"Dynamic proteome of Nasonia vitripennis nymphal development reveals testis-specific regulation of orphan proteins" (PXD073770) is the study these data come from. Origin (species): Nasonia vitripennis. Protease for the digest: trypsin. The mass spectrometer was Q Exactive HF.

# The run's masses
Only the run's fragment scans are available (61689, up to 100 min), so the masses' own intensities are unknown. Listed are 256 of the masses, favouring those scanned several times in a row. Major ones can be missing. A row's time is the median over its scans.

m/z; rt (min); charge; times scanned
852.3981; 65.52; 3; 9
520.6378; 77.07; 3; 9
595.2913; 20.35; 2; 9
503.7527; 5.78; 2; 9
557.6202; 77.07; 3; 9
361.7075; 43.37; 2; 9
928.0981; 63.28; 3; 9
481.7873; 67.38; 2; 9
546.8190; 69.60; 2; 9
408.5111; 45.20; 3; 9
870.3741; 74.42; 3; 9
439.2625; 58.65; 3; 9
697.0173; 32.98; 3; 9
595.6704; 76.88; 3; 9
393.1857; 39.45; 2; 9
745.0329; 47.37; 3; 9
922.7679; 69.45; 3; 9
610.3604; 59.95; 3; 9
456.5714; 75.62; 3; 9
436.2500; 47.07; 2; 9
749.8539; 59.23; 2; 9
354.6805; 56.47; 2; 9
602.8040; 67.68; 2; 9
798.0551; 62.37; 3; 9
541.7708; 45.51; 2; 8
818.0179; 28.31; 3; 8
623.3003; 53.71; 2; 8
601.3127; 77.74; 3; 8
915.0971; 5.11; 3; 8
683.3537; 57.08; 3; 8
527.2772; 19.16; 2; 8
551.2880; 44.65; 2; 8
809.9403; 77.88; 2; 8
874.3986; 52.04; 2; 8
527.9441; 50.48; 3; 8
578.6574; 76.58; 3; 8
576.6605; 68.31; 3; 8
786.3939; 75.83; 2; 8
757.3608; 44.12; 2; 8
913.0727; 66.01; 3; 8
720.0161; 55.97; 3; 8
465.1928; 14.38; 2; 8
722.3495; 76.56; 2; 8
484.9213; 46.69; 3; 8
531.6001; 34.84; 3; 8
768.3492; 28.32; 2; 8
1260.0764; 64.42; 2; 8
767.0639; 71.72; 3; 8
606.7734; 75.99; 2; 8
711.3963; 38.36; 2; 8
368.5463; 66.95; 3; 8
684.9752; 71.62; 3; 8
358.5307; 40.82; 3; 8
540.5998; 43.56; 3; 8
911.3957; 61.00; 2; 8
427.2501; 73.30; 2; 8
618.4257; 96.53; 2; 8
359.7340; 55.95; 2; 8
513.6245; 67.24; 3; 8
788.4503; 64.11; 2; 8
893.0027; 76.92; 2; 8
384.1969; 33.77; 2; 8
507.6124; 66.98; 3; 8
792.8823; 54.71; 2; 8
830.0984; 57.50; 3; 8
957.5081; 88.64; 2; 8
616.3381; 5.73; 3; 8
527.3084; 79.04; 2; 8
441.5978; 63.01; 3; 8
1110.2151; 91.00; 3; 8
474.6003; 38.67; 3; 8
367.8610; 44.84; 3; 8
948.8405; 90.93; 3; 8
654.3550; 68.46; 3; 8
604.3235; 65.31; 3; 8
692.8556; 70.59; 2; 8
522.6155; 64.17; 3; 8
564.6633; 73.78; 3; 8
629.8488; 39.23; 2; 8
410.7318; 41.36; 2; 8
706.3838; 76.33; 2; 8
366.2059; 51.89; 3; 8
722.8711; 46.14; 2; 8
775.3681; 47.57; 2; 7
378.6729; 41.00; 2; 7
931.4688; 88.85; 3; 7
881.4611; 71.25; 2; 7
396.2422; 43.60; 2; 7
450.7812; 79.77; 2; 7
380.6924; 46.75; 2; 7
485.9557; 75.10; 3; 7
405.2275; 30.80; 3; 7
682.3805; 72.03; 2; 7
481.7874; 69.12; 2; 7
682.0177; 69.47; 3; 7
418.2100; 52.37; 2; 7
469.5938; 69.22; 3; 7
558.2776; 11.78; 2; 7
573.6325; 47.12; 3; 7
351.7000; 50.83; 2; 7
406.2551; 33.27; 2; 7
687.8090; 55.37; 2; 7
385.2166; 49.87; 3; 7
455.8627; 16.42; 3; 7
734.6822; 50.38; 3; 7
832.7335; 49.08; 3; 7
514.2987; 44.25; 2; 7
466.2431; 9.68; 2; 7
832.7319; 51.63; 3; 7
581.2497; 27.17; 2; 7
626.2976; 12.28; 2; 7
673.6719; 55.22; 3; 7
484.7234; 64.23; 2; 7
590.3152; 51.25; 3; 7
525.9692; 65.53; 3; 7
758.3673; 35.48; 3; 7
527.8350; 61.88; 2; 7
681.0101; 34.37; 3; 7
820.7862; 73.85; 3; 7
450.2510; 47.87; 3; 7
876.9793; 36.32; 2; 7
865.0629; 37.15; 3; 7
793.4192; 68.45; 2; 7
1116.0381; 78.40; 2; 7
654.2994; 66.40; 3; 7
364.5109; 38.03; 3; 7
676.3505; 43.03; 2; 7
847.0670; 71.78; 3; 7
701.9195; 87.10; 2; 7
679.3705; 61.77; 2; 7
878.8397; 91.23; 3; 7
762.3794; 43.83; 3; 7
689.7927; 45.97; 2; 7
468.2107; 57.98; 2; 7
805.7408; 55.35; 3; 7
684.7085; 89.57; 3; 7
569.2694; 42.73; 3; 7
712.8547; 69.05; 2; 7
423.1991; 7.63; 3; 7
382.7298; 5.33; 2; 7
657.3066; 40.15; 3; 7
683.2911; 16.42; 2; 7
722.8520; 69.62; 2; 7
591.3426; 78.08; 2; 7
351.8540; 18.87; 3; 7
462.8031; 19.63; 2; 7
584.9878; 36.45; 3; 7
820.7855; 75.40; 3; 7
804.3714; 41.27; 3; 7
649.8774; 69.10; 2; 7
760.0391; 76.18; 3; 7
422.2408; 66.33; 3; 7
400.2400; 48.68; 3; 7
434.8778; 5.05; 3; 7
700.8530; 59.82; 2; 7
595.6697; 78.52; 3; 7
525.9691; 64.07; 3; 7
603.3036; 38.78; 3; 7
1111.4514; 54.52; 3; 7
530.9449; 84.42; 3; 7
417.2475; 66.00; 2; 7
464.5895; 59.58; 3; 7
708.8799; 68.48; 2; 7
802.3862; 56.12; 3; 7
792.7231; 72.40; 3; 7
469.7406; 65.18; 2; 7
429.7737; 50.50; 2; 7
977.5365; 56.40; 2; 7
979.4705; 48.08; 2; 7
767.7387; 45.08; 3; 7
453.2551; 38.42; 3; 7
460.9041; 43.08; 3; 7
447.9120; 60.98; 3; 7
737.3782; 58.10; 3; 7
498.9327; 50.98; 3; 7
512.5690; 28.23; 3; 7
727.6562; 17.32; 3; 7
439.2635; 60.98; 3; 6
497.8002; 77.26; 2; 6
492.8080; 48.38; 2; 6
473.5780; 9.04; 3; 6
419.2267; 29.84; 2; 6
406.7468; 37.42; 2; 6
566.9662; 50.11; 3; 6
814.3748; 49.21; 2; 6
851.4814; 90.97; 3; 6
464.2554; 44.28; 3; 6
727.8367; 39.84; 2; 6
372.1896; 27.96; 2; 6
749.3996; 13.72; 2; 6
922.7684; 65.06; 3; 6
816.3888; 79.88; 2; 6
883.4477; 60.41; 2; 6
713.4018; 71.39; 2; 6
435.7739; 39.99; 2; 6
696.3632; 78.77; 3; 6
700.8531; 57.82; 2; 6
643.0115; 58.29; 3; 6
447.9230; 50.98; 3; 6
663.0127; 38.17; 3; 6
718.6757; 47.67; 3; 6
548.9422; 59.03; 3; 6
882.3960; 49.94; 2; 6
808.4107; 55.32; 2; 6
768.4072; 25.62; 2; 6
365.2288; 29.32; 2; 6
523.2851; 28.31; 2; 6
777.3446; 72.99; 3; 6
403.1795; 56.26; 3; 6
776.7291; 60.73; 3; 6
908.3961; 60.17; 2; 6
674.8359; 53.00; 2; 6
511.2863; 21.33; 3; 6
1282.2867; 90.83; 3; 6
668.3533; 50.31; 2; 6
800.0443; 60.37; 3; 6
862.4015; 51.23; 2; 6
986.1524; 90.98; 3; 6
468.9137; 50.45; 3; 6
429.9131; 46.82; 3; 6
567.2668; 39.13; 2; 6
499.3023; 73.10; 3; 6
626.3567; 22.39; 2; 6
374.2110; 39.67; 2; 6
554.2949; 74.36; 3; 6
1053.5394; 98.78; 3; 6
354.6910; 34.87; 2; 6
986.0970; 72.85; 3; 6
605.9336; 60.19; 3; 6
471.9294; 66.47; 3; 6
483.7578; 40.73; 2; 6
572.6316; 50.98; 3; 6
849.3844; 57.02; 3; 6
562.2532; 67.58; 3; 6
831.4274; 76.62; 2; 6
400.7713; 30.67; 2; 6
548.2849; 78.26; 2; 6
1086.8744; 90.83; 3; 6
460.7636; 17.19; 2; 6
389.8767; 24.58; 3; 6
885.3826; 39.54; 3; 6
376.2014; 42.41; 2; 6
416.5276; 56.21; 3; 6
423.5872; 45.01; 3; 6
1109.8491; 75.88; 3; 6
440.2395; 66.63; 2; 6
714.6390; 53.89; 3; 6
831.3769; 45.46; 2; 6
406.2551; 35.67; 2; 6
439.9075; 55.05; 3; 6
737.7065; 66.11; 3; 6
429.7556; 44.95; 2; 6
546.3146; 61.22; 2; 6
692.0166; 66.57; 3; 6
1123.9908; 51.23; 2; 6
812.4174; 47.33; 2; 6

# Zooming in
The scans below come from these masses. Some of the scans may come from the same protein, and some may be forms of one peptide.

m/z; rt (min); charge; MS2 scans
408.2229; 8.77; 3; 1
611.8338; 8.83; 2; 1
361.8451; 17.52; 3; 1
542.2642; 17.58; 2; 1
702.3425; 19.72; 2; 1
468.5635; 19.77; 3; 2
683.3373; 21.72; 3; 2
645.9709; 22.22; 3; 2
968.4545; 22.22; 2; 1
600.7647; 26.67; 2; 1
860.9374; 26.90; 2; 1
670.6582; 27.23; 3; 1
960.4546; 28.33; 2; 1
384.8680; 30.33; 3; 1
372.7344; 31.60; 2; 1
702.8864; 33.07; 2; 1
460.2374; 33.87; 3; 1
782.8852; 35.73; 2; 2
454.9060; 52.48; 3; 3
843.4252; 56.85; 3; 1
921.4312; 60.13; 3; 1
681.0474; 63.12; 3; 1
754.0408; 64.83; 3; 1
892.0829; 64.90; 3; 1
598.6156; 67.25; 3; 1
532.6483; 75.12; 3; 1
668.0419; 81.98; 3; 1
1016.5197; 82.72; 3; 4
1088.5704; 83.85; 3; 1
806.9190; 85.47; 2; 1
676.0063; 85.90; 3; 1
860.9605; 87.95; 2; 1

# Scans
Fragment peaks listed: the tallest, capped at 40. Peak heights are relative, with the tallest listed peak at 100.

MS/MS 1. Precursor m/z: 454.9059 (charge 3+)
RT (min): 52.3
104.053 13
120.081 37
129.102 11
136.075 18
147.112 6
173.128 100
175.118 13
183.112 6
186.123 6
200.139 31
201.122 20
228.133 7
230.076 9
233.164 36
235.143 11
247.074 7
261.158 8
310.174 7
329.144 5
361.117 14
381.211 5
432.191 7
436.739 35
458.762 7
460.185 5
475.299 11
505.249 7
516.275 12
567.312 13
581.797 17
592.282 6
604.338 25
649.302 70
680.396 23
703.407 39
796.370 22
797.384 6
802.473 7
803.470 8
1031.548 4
Peak assignments: 104.053 M immonium, 173.128 a2, 175.118 y1, 183.112 b2-H2O, 201.122 b2, 329.144 internal DNV, 361.117 internal MDN, 458.762 y8(2+), 460.185 internal MDNV, 475.299 y4, 516.275 y9(2+), 581.797 y10(2+), 604.338 y5, 703.407 y6, 802.473 y7, 1031.548 y9
First choice: SLMDNVVEATKR
ID confidence: 99%

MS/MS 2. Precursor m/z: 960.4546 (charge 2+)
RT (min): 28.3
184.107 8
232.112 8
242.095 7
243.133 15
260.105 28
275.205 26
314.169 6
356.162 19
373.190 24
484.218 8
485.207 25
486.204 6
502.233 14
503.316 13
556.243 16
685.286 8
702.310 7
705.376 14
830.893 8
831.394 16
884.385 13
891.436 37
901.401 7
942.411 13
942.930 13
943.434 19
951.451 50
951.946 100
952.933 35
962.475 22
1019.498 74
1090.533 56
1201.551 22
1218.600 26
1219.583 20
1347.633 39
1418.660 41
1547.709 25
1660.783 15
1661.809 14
Peak assignments: 232.112 a2, 242.095 b2-H2O, 243.133 internal LE, 260.105 b2, 275.205 y2, 314.169 internal LEA, 356.162 b3-NH3, 373.190 b3, 484.218 b4-H2O, 485.207 b4-NH3, 502.233 b4, 503.316 y4, 556.243 b5-NH3, 685.286 b6-NH3, 702.310 b6, 705.376 y6, 830.893 y16(2+), 884.385 b8-NH3, 891.436 y8, 901.401 b8, 951.451 prec-H2O(2+), 951.946 prec-NH3(2+), 962.475 y9, 1019.498 y10, 1090.533 y11, 1201.551 y12-NH3, 1218.600 y12, 1347.633 y13, 1418.660 y14, 1547.709 y15, 1660.783 y16
First choice: QMLEAEQAGAGESDEVKK
ID confidence: 99%

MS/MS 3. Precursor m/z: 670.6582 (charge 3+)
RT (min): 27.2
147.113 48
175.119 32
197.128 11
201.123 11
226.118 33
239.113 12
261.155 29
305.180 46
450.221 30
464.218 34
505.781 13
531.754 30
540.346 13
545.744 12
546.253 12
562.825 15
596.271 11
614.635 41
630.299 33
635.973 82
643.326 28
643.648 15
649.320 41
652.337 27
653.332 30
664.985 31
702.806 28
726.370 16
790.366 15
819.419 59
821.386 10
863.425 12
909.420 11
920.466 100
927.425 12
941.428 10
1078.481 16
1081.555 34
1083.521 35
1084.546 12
Peak assignments: 147.113 y1, 305.180 y3, 464.218 b8(2+), 545.744 b9(2+), 596.271 b10(2+), 643.326 b6, 649.320 prec-CH4SO(3+), 664.985 prec-NH3(3+), 726.370 b7-CH4SO, 790.366 b7, 819.419 y8, 863.425 b8-CH4SO, 909.420 b8-H2O, 920.466 y9, 927.425 b8, 941.428 y17(2+), 1083.521 y10
First choice: KGDQLTM[Oxidation]HYTGTLQDGTK
ID confidence: 90%

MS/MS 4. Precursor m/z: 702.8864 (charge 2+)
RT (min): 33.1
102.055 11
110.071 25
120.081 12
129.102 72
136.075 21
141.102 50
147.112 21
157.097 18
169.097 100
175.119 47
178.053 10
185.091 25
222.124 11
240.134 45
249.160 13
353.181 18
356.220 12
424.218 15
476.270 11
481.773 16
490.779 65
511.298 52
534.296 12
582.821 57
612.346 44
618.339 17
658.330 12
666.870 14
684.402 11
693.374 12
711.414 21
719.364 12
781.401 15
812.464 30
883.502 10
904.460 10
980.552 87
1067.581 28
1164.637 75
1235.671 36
Peak assignments: none
First choice: no confident match

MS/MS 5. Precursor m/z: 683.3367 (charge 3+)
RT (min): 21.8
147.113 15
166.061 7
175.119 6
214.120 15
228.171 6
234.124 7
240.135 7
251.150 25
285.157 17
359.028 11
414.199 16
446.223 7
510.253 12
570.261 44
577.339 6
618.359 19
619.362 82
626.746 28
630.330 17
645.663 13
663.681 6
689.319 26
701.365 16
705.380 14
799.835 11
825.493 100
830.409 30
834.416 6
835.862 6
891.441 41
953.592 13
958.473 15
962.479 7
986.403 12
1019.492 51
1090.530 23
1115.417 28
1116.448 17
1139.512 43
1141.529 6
Compared with scan 2, the neutral mass is about 128.09 Da heavier. Recurring here: that scan's y6, y8, y9, y10 and y11. Shifted by that mass: that scan's b4 to 630.330 (b5 here), b6 to 830.409 (b7 here).
Peak assignments: 147.113 y1, 240.135 b2-NH3, 251.150 b4(2+), 446.223 y8(2+), 510.253 y10(2+), 630.330 b5, 701.365 b6, 705.380 y6, 830.409 b7, 834.416 y7, 891.441 y8, 958.473 b8, 962.479 y9, 1019.492 y10, 1090.530 y11
First choice: KQMLEAEQAGAGESDEVKK
ID confidence: 99%

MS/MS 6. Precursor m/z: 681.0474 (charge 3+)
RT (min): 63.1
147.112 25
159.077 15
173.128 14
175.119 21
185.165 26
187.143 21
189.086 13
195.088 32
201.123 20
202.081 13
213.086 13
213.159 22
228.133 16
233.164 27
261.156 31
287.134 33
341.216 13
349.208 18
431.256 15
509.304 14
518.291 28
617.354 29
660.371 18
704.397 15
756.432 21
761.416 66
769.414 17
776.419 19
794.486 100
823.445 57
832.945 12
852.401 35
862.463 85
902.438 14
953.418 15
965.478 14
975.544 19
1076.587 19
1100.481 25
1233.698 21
Peak assignments: 147.112 y1, 159.077 internal TG, 173.128 internal VT-CO, 185.165 a2, 201.123 internal VT, 213.159 b2, 228.133 internal VQ, 261.156 y2, 341.216 b3, 431.256 y4, 509.304 b5-H2O, 518.291 y5, 617.354 y6, 704.397 y7, 761.416 y8, 769.414 b8, 862.463 y9, 975.544 y10, 1076.587 y11
First choice: IVQSVANGPVTITGSVSGLNK
ID confidence: 99%

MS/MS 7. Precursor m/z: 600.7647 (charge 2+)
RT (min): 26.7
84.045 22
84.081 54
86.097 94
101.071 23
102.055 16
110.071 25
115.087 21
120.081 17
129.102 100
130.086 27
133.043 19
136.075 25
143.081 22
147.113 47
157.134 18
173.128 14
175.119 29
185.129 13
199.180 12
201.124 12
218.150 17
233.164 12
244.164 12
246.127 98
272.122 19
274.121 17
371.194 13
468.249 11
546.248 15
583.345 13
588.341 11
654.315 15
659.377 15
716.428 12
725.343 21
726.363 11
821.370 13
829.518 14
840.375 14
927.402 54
Peak assignments: 84.045 E-H2O immonium, 84.081 K-NH3 immonium, 86.097 L/I immonium, 102.055 E immonium, 129.102 y1-H2O, 130.086 y1-NH3, 133.043 a1, 136.075 Y immonium, 147.113 y1, 201.124 y2-NH3, 218.150 y2, 246.127 a2, 274.121 b2, 468.249 y4, 654.315 y6, 725.343 y7, 840.375 y8, 927.402 y9
First choice: C[Carbamidomethyl]LSDAGESYAK
ID confidence: 99%

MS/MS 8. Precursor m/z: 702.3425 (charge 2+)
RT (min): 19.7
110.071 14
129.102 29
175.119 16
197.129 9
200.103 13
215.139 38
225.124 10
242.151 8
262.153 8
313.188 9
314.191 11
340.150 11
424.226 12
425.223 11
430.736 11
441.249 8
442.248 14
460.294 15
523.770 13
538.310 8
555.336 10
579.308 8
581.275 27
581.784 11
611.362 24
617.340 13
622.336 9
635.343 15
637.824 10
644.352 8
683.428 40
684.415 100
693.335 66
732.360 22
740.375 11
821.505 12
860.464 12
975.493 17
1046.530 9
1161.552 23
Peak assignments: 175.119 y1, 215.139 a2, 225.124 b2-H2O, 242.151 internal QL, 262.153 y2, 340.150 b3-H2O, 430.736 y7(2+), 523.770 y9(2+), 581.275 y10(2+), 617.340 y5, 637.824 y11(2+), 693.335 prec-H2O(2+), 732.360 y6, 860.464 y7, 975.493 y8, 1046.530 y9, 1161.552 y10
First choice: EIDADKDNQLSR
ID confidence: 99%

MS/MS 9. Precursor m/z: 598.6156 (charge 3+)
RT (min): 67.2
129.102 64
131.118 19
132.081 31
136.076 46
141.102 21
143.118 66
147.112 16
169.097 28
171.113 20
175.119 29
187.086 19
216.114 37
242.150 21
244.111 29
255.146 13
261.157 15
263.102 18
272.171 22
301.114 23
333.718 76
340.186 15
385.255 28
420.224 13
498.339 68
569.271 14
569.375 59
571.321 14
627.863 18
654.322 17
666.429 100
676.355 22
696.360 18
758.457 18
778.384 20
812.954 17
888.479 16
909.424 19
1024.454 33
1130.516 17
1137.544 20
Peak assignments: 175.119 y1, 216.114 a2, 244.111 b2, 569.271 y9(2+), 654.322 y11(2+), 778.384 y6, 909.424 y7, 1024.454 y8, 1137.544 y9
First choice: GWDQGLLDMC[Carbamidomethyl]VSEKR
ID confidence: 99%
Another precursor seems to contribute: YKQYLFDGDPAIIPR, 3+, precursor 599.32. Ions: 272.171 y2, 385.255 y3, 420.224 b3, 498.339 y4, 569.375 y5, 666.429 y6, 1130.516 b9

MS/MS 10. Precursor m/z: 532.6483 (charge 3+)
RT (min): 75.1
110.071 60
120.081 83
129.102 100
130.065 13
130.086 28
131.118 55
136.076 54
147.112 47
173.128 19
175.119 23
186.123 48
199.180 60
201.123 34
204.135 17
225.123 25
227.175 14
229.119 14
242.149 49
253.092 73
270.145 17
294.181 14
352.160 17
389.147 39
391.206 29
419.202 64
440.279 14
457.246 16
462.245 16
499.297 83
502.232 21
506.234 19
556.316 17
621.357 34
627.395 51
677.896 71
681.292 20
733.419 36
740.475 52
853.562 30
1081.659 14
Peak assignments: 175.119 y1, 225.123 b2-NH3, 242.149 b2, 389.147 internal LC[Carbamidomethyl]D, 499.297 y4, 502.232 internal LC[Carbamidomethyl]DL, 621.357 y10(2+), 627.395 y5, 677.896 y11(2+), 733.419 y12-NH3(2+), 740.475 y6, 853.562 y7, 1081.659 y9
First choice: LQLC[Carbamidomethyl]DLLIKPVQR
ID confidence: 99%

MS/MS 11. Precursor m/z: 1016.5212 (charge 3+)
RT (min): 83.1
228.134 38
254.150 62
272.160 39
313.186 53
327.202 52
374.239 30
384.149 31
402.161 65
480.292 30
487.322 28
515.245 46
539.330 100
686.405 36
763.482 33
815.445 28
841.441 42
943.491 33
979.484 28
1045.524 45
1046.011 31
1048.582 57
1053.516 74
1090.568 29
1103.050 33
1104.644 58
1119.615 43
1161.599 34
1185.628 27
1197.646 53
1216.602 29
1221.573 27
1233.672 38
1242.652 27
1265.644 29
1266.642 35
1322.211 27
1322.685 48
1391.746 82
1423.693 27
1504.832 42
Peak assignments: none
First choice: no confident match

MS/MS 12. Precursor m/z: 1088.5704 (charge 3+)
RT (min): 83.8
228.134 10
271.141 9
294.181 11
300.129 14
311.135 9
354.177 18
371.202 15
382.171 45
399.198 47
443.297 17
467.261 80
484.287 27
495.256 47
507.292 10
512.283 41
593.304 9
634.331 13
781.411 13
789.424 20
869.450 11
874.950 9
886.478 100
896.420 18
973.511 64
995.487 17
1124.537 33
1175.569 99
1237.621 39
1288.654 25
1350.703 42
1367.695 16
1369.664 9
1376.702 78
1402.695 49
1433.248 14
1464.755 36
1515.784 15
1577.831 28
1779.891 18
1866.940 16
Peak assignments: 228.134 internal IN, 271.141 internal GNV, 294.181 y2, 300.129 b4, 371.202 a5, 382.171 b5-NH3, 399.198 b5, 484.287 a6, 495.256 b6-NH3, 507.292 y4, 512.283 b6, 593.304 internal PPNANV, 789.424 y7, 869.450 y8-NH3, 874.950 b18(2+), 886.478 y8, 973.511 y9, 1175.569 y11, 1288.654 y12, 1367.695 y26-H2O(2+), 1376.702 y26(2+), 1402.695 y13, 1433.248 y27(2+), 1515.784 y14
First choice: GAGNVIPGGATLHFDVELINISDSPPNANVFK
ID confidence: 90%

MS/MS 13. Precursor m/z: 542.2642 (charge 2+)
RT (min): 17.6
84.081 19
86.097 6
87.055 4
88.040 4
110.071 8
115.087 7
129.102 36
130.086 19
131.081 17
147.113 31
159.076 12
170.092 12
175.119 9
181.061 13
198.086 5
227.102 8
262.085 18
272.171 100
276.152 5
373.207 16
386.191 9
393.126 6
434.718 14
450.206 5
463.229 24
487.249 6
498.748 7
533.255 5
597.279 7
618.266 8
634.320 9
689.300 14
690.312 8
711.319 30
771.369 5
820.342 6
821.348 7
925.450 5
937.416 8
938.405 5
Peak assignments: 84.081 K-NH3 immonium, 87.055 N immonium, 110.071 H immonium, 129.102 y1-H2O, 130.086 y1-NH3, 131.081 a2, 147.113 y1, 159.076 b2, 198.086 b3-H2O, 227.102 internal PE, 276.152 y2, 373.207 y3, 386.191 y6(2+), 434.718 y7(2+), 450.206 b5, 463.229 y8(2+), 487.249 y4, 498.748 y9(2+), 533.255 prec-H2O(2+), 597.279 b6, 634.320 y5, 711.319 b7, 771.369 y6, 925.450 y8, 937.416 b9
First choice: SAGPHFNPEK
ID confidence: 99%
Another precursor seems to contribute: NM[Oxidation]MAAC[Carbamidomethyl]DPR, 2+, precursor 541.21. Ions: 175.119 y1, 262.085 b2, 272.171 y2, 393.126 b3, 618.266 y5, 689.300 y6, 820.342 y7

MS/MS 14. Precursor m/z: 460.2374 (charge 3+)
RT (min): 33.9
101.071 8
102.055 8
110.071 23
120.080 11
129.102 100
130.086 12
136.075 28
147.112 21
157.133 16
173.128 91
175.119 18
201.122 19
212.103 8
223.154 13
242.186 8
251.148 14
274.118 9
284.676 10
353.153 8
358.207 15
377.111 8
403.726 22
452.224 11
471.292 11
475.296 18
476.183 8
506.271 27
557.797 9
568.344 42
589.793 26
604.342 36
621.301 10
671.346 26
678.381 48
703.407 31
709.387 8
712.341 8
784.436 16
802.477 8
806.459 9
Compared with scan 1, this peptide measures about 15.99 Da heavier. Recurring here: that scan's b2, y1, y4, y5, y6 and y7. Moved by the same mass, divided by the ion's charge: scan 1's y10(2+) to 589.793.
Peak assignments: 102.055 E immonium, 173.128 a2, 175.119 y1, 201.122 b2, 377.111 internal M[Oxidation]DN, 475.296 y4, 476.183 internal M[Oxidation]DNV, 557.797 y10-CH4SO(2+), 589.793 y10(2+), 604.342 y5, 703.407 y6, 802.477 y7
First choice: SLM[Oxidation]DNVVEATKR
ID confidence: 99%

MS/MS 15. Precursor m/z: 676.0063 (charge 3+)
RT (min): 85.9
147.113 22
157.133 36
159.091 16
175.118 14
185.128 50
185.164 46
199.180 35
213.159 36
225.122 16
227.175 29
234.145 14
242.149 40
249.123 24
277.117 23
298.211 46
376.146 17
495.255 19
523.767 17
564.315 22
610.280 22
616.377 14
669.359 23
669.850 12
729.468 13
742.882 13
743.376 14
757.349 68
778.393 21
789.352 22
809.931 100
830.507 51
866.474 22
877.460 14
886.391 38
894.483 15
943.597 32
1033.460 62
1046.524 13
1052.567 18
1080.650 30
Peak assignments: 147.113 y1, 159.091 W immonium, 185.164 a2, 213.159 b2, 234.145 y2, 495.255 y4, 610.280 y5, 757.349 y6, 877.460 b9-NH3, 886.391 y7, 894.483 b9, 1033.460 y8
First choice: VIVWNGPAGVFEFDNFSK
ID confidence: 99%

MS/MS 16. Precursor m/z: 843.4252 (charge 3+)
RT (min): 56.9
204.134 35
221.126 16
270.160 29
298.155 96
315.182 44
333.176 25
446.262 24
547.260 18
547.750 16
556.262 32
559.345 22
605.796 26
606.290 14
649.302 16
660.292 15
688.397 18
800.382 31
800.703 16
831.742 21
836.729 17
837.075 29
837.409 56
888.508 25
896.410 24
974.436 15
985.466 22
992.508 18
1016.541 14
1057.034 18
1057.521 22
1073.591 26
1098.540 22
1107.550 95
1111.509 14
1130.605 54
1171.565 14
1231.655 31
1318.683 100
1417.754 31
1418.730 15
Peak assignments: 204.134 y2, 298.155 b2-NH3, 315.182 b2, 333.176 y3, 446.262 y4, 547.260 b9-H2O(2+), 547.750 b9-NH3(2+), 556.262 b9(2+), 559.345 y5, 605.796 b10(2+), 660.292 b5, 688.397 y6, 888.508 y8, 985.466 b19(2+), 992.508 y20(2+), 1057.034 y21(2+), 1073.591 y11, 1098.540 b21(2+), 1107.550 y22(2+), 1111.509 b9, 1130.605 y12, 1231.655 y13, 1318.683 y14, 1417.754 y15
First choice: WKTEDQVSHVSTGGGASLELLEGK
ID confidence: 99%

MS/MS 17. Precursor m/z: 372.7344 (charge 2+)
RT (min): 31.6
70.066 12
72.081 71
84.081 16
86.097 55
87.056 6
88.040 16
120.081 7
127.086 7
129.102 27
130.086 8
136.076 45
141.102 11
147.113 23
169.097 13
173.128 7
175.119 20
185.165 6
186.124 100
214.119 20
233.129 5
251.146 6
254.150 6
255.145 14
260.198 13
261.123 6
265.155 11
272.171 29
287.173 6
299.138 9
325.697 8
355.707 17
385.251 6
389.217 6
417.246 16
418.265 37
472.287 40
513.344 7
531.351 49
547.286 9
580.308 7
Peak assignments: 72.081 V immonium, 84.081 K-NH3 immonium, 86.097 L/I immonium, 87.056 a1, 129.102 y1-H2O, 130.086 y1-NH3, 147.113 y1, 186.124 a2, 214.119 b2, 260.198 y2, 418.265 y4, 513.344 y5-H2O, 531.351 y5
First choice: NVIGTLK
ID confidence: 90%

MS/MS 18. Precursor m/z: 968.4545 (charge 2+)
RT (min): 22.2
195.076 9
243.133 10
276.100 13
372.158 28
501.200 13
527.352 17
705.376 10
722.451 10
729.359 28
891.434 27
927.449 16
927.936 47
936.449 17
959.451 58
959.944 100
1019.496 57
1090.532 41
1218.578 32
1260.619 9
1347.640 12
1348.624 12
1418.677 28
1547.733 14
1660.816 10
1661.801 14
Against scan 2, the neutral mass is about 16.00 Da heavier. Shared peaks include scan 2's y8, y10, y11, y12, y13, y14, y15 and y16. Shifted by that mass: scan 2's b2 to 276.100.
Peak assignments: 243.133 internal LE, 276.100 b2, 372.158 b3-NH3, 501.200 b4-NH3, 705.376 y6, 891.434 y8, 936.449 prec-CH4SO(2+), 959.451 prec-H2O(2+), 959.944 prec-NH3(2+), 1019.496 y10, 1090.532 y11, 1218.578 y12, 1347.640 y13, 1418.677 y14, 1547.733 y15, 1660.816 y16
First choice: QM[Oxidation]LEAEQAGAGESDEVKK
ID confidence: 99%

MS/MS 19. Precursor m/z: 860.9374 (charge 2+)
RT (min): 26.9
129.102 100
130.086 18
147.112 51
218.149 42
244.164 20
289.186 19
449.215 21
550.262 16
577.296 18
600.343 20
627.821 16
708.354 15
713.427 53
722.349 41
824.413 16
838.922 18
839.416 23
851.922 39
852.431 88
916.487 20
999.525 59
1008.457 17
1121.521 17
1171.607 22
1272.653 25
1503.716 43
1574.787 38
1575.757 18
Peak assignments: 129.102 y1-H2O, 130.086 y1-NH3, 147.112 y1, 218.149 y2, 289.186 y3, 449.215 y4, 550.262 y5, 577.296 b13-H2O(2+), 600.343 b6, 627.821 b14-H2O(2+), 713.427 b7, 722.349 y7, 851.922 prec-H2O(2+), 852.431 prec-NH3(2+), 999.525 b11, 1121.521 y12, 1171.607 b13, 1272.653 b14, 1503.716 b16
First choice: RGATTIIGGGDTATC[Carbamidomethyl]AAK
ID confidence: 90%

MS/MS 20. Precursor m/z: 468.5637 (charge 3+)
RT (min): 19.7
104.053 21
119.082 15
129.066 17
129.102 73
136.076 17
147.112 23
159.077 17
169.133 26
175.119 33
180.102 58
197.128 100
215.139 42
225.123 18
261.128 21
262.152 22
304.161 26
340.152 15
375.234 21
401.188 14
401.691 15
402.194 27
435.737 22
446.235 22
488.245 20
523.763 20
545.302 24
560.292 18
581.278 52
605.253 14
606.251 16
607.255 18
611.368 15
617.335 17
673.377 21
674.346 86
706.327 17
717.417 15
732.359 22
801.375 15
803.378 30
Same neutral mass as scan 8, at another charge and at about the same time. Recurring here: scan 8's y1, y2, y5, y6, y9(2+) and y10(2+).
Peak assignments: 175.119 y1, 215.139 a2, 225.123 b2-H2O, 262.152 y2, 340.152 b3-H2O, 375.234 y3, 488.245 y8(2+), 523.763 y9(2+), 581.278 y10(2+), 617.335 y5, 732.359 y6
First choice: EIDADKDNQLSR
ID confidence: 99%

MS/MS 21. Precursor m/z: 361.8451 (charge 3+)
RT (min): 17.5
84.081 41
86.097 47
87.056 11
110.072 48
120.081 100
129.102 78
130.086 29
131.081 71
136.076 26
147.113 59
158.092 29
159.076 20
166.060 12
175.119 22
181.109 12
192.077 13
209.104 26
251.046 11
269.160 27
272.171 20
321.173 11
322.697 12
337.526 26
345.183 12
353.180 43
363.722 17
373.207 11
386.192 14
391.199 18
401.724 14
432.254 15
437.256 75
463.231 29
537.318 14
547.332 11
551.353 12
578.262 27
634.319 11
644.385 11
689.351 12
Same neutral mass as scan 13, in a different charge state and at about the same time. Recurring here: scan 13's b2, y1, y3, y5, y6(2+) and y8(2+).
Peak assignments: 84.081 K-NH3 immonium, 87.056 N immonium, 110.072 H immonium, 120.081 F immonium, 129.102 y1-H2O, 130.086 y1-NH3, 131.081 a2, 147.113 y1, 159.076 b2, 373.207 y3, 386.192 y6(2+), 463.231 y8(2+), 634.319 y5
First choice: SAGPHFNPEK
ID confidence: 99%

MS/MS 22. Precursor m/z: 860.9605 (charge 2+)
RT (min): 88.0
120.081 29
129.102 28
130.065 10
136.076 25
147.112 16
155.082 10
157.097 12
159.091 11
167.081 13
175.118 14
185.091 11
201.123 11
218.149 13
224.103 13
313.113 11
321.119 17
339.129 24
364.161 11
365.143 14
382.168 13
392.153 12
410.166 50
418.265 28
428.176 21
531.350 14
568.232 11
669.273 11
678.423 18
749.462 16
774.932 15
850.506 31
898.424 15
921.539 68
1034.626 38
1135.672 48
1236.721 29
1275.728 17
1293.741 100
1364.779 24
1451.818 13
Peak assignments: 120.081 F immonium, 129.102 y1-H2O, 147.112 y1, 155.082 internal GP, 157.097 internal PS-CO, 167.081 internal PS-H2O, 185.091 internal PS, 201.123 y2-NH3, 218.149 y2, 339.129 b4-H2O, 410.166 b5-H2O, 418.265 y4, 428.176 b5, 531.350 y5, 568.232 b7-H2O, 669.273 b8-H2O, 678.423 y6, 749.462 y7, 774.932 y16(2+), 850.506 y8, 921.539 y9, 1034.626 y10, 1135.672 y11, 1236.721 y12, 1275.728 y13-H2O, 1293.741 y13, 1364.779 y14, 1451.818 y15
First choice: DGPSAGTTIATAFLSLAK
ID confidence: 99%

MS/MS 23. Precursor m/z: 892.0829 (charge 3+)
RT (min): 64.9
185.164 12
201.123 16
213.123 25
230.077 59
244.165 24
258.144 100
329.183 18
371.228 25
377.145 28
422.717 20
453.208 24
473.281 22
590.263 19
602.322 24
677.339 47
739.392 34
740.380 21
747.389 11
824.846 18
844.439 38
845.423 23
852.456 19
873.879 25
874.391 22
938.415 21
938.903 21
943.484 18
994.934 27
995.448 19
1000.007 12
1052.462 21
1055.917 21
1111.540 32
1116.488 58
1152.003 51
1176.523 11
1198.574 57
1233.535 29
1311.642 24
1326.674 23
Peak assignments: 201.123 internal LS, 258.144 b3, 371.228 b4, 453.208 internal SDLH, 473.281 y4, 602.322 y5, 739.392 y6, 852.456 y7, 873.879 y15(2+), 938.415 y16(2+), 994.934 y17(2+), 1052.462 y18(2+), 1111.540 y10, 1116.488 y20(2+), 1152.003 y21(2+), 1198.574 y11, 1311.642 y12
First choice: SAVLAGADLEC[Carbamidomethyl]C[Carbamidomethyl]DLSGSDLHEANLR as its M+1 isotope
ID confidence: 99%

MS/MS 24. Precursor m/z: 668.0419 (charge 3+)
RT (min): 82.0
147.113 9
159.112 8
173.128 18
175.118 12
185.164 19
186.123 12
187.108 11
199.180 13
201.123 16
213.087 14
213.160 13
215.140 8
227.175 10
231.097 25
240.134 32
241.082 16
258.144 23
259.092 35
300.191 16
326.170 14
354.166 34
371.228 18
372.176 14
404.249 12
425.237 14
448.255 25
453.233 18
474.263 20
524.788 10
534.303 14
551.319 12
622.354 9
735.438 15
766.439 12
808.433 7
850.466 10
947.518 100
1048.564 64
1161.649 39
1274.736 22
Peak assignments: 147.113 y1, 159.112 internal SV-CO, 185.164 internal LV-CO, 187.108 internal SV, 199.180 internal LL-CO, 213.087 internal PD, 213.160 internal LV, 215.140 internal LT, 227.175 internal LL, 231.097 a2, 241.082 b2-H2O, 258.144 y2-H2O, 259.092 b2, 300.191 internal SVL, 326.170 internal PDL, 354.166 b3-H2O, 371.228 internal LVAS, 372.176 b3, 404.249 y3, 453.233 b4-H2O, 474.263 y8(2+), 524.788 y9(2+), 551.319 y4, 622.354 y5, 735.438 y6, 766.439 y14(2+), 850.466 y7, 947.518 y8, 1048.564 y9, 1161.649 y10, 1274.736 y11
First choice: EELVASVLLTPDLAFKEK
ID confidence: 99%

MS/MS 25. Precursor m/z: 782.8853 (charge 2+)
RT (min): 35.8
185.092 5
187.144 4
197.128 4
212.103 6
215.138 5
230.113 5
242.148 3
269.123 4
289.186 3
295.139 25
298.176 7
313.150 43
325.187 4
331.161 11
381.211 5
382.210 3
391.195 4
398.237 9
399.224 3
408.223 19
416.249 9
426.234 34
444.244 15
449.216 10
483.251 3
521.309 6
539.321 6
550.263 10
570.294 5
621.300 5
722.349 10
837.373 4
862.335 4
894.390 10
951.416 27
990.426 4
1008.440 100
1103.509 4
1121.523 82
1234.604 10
Relative to scan 19, the neutral mass is about 156.10 Da lighter. Recurring here: that scan's y3, y4, y5, y7 and y12. Moved by the same mass: scan 19's b6 to 444.244 (b5 here).
Peak assignments: 187.144 internal TI-CO, 197.128 internal TI-H2O, 212.103 b3-H2O, 215.138 internal TI, 230.113 b3, 289.186 y3, 313.150 b4-H2O, 331.161 b4, 416.249 a5, 426.234 b5-H2O, 444.244 b5, 449.216 y4, 539.321 b6-H2O, 550.263 y5, 621.300 y6, 722.349 y7, 837.373 y8, 894.390 y9, 951.416 y10, 990.426 y11-H2O, 1008.440 y11, 1103.509 y12-H2O, 1121.523 y12, 1234.604 y13
First choice: GATTIIGGGDTATC[Carbamidomethyl]AAK
ID confidence: 99%

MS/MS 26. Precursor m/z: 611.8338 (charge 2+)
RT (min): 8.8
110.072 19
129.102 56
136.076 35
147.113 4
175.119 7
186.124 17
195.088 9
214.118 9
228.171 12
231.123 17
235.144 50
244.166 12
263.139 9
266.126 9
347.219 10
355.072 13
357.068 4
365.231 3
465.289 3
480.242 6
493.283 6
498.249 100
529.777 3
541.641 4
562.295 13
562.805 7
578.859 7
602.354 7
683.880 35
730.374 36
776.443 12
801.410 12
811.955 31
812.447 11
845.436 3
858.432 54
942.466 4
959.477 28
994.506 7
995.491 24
Peak assignments: 110.072 H immonium, 175.119 y1, 195.088 internal HG, 228.171 b2, 266.126 internal HGA, 347.219 b3-H2O, 365.231 b3, 493.283 b5, 498.249 y9(2+), 562.295 y10(2+), 730.374 y6, 801.410 y7, 858.432 y8, 995.491 y9
First choice: VKHGAPEETVR
ID confidence: 99%

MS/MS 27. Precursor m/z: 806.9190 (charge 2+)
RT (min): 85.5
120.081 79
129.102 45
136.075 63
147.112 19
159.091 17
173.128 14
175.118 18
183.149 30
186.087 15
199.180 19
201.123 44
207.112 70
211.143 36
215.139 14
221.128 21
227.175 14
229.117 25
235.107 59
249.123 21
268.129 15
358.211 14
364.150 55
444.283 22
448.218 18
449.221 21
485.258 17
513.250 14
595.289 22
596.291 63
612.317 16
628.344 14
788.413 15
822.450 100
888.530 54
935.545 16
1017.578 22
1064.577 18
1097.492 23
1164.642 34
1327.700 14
Peak assignments: 120.081 F immonium, 136.075 Y immonium, 175.118 y1, 268.129 b3-H2O, 888.530 y7, 1017.578 y8, 1164.642 y9, 1327.700 y10
First choice: SPTYFEPLLNYLR
ID confidence: 90%

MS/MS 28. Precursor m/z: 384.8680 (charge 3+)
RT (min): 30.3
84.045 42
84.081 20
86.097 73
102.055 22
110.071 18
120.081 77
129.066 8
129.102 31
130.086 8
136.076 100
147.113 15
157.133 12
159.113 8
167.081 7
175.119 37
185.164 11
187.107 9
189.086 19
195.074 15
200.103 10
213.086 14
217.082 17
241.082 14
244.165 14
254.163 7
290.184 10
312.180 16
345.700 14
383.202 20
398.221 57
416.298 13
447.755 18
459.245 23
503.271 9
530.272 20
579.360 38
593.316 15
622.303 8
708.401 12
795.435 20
Peak assignments: 84.045 E-H2O immonium, 84.081 K-NH3 immonium, 86.097 L/I immonium, 102.055 a1, 129.102 y1-H2O, 130.086 y1-NH3, 136.076 Y immonium, 147.113 y1, 159.113 internal VS-CO, 187.107 internal VS, 189.086 internal SE-CO, 217.082 internal SE, 241.082 b2-H2O, 290.184 y4(2+), 345.700 y5-H2O(2+), 398.221 y6(2+), 416.298 y3, 447.755 y7(2+), 503.271 y8-H2O(2+), 579.360 y4, 708.401 y5, 795.435 y6
First choice: EEVSEYLRK
ID confidence: 99%

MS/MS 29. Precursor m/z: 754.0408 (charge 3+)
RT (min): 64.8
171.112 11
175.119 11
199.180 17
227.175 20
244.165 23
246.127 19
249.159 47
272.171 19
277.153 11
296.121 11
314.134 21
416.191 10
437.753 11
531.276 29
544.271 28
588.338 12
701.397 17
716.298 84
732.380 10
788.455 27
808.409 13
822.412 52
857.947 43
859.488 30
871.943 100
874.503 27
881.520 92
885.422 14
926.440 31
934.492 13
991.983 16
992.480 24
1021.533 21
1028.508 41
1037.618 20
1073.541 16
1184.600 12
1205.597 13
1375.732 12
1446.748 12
Peak assignments: none
First choice: no peptide assigned

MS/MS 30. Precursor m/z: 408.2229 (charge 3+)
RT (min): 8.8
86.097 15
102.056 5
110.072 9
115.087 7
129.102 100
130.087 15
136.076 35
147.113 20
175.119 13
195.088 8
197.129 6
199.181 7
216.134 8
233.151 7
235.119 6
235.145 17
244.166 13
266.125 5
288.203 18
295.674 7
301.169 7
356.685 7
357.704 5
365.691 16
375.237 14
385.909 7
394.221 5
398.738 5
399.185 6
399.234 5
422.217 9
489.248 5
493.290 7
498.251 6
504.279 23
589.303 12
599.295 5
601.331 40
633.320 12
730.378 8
Same neutral mass as scan 26, at another charge and at about the same time. The peaks in common include scan 26's b5, y1, y6 and y9(2+).
Peak assignments: 102.056 E immonium, 110.072 H immonium, 175.119 y1, 266.125 internal HGA, 295.674 b6(2+), 356.685 y6-H2O(2+), 365.691 y6(2+), 375.237 y3, 394.221 internal KHGA, 489.248 y9-H2O(2+), 493.290 b5, 498.251 y9(2+), 504.279 y4, 633.320 y5, 730.378 y6
First choice: VKHGAPEETVR
ID confidence: 99%

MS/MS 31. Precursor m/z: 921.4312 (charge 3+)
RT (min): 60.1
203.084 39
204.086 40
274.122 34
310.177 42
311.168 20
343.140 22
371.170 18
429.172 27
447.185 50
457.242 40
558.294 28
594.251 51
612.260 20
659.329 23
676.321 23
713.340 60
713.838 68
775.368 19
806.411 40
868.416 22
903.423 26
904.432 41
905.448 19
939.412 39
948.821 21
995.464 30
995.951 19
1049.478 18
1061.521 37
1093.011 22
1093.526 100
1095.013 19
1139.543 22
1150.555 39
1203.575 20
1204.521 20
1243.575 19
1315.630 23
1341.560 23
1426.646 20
Peak assignments: none
First choice: not identified

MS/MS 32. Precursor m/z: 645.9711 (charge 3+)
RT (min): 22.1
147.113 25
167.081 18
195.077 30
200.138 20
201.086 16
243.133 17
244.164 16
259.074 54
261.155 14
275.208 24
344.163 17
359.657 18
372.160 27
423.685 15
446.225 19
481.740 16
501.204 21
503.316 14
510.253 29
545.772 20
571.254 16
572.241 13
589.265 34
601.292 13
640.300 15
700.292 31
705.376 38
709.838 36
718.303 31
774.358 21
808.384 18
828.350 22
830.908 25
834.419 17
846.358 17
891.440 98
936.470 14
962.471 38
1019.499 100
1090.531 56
Same neutral mass as scan 18, in a different charge state and at about the same time. The peaks in common include that scan's y6, y8, y10 and y11.
Peak assignments: 147.113 y1, 201.086 internal EA, 243.133 internal LE, 259.074 b2-NH3, 275.208 y2, 372.160 b3-NH3, 446.225 y8(2+), 481.740 y9(2+), 501.204 b4-NH3, 503.316 y4, 510.253 y10(2+), 545.772 y11(2+), 571.254 b5-H2O, 572.241 b5-NH3, 589.265 b5, 601.292 y12-NH3(2+), 640.300 prec-NH3(3+), 700.292 b6-H2O, 705.376 y6, 709.838 y14(2+), 718.303 b6, 774.358 y15(2+), 828.350 b7-H2O, 830.908 y16(2+), 834.419 y7, 846.358 b7, 891.440 y8, 962.471 y9, 1019.499 y10, 1090.531 y11
First choice: QM[Oxidation]LEAEQAGAGESDEVKK
ID confidence: 99%

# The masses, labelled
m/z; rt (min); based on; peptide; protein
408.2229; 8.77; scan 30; VKHGAPEETVR; Superoxide dismutase [Cu-Zn] (A0A7M7IU96)
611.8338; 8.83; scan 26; VKHGAPEETVR; Superoxide dismutase [Cu-Zn] (A0A7M7IU96)
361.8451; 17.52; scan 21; SAGPHFNPEK; Superoxide dismutase [Cu-Zn] (A0A7M7IU96)
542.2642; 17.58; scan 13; SAGPHFNPEK; Superoxide dismutase [Cu-Zn] (A0A7M7IU96)
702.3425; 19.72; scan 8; EIDADKDNQLSR; peptidylprolyl isomerase (A0A7M7G1D2)
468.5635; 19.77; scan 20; EIDADKDNQLSR; peptidylprolyl isomerase (A0A7M7G1D2)
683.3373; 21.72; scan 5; KQMLEAEQAGAGESDEVKK; peptidylprolyl isomerase (A0A7M7G1D2)
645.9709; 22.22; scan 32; QM[Oxidation]LEAEQAGAGESDEVKK; peptidylprolyl isomerase (A0A7M7G1D2)
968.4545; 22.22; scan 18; QM[Oxidation]LEAEQAGAGESDEVKK; peptidylprolyl isomerase (A0A7M7G1D2)
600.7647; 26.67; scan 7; C[Carbamidomethyl]LSDAGESYAK; Double-stranded RNA-specific editase Adar (A0A7M7PVV2)
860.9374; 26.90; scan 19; RGATTIIGGGDTATC[Carbamidomethyl]AAK; Phosphoglycerate kinase (A0A7M7LML8)
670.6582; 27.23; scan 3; KGDQLTM[Oxidation]HYTGTLQDGTK; peptidylprolyl isomerase (A0A7M7G1D2)
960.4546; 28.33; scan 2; QMLEAEQAGAGESDEVKK; peptidylprolyl isomerase (A0A7M7G1D2)
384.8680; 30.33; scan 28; EEVSEYLRK; peptidylprolyl isomerase (A0A7M7G1D2)
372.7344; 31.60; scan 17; NVIGTLK; Superoxide dismutase [Cu-Zn] (A0A7M7IU96)
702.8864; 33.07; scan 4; unassigned; -
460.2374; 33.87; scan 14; SLM[Oxidation]DNVVEATKR; Phosphoglycerate kinase (A0A7M7LML8)
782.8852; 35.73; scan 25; GATTIIGGGDTATC[Carbamidomethyl]AAK; Phosphoglycerate kinase (A0A7M7LML8)
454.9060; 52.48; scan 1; SLMDNVVEATKR; Phosphoglycerate kinase (A0A7M7LML8)
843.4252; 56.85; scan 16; WKTEDQVSHVSTGGGASLELLEGK; Phosphoglycerate kinase (A0A7M7LML8)
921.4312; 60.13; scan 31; unassigned; -
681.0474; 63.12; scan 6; IVQSVANGPVTITGSVSGLNK; Superoxide dismutase [Cu-Zn] (A0A7M7IU96)
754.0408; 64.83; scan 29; unassigned; -
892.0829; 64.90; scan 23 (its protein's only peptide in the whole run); SAVLAGADLEC[Carbamidomethyl]C[Carbamidomethyl]DLSGSDLHEANLR as its M+1 isotope; BTB/POZ domain-containing protein KCTD9 (A0A7M7G816) (rests on one peptide)
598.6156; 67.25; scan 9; GWDQGLLDMC[Carbamidomethyl]VSEKR; peptidylprolyl isomerase (A0A7M7G1D2)
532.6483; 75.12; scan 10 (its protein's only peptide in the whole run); LQLC[Carbamidomethyl]DLLIKPVQR; Triple functional domain protein (A0A7M7QA59) (rests on one peptide)
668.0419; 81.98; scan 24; EELVASVLLTPDLAFKEK; Superoxide dismutase [Cu-Zn] (A0A7M7IU96)
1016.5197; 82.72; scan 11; unassigned; -
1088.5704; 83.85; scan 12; GAGNVIPGGATLHFDVELINISDSPPNANVFK; peptidylprolyl isomerase (A0A7M7G1D2)
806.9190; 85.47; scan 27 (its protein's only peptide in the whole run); SPTYFEPLLNYLR; BTB/POZ domain-containing protein KCTD9 (A0A7M7G816) (rests on one peptide)
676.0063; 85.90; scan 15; VIVWNGPAGVFEFDNFSK; Phosphoglycerate kinase (A0A7M7LML8)
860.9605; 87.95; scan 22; DGPSAGTTIATAFLSLAK; Lon protease homolog, mitochondrial (A0A7M7HJG2)

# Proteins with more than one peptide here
- Scans 1, 14, 15, 16, 19 and 25: 5 peptides of Phosphoglycerate kinase (A0A7M7LML8). These scans cover residues 384-401 and 405-457 of its 468 residues.
- Scans 2, 3, 5, 8, 9, 12, 18, 20, 28 and 32: 7 peptides of peptidylprolyl isomerase (A0A7M7G1D2). These scans cover residues 42-59, 82-96 and 110-180 of its 217 residues.
- Scans 6, 13, 17, 21, 24, 26 and 30: 5 peptides of Superoxide dismutase [Cu-Zn] (100113681, A0A7M7IU96). These scans cover residues 18-63 and 83-103 of its 176 residues.
- Scans 23 and 27: 2 peptides of BTB/POZ domain-containing protein KCTD9 (100123114, A0A7M7G816). These scans cover residues 142-154 and 344-368 of its 391 residues.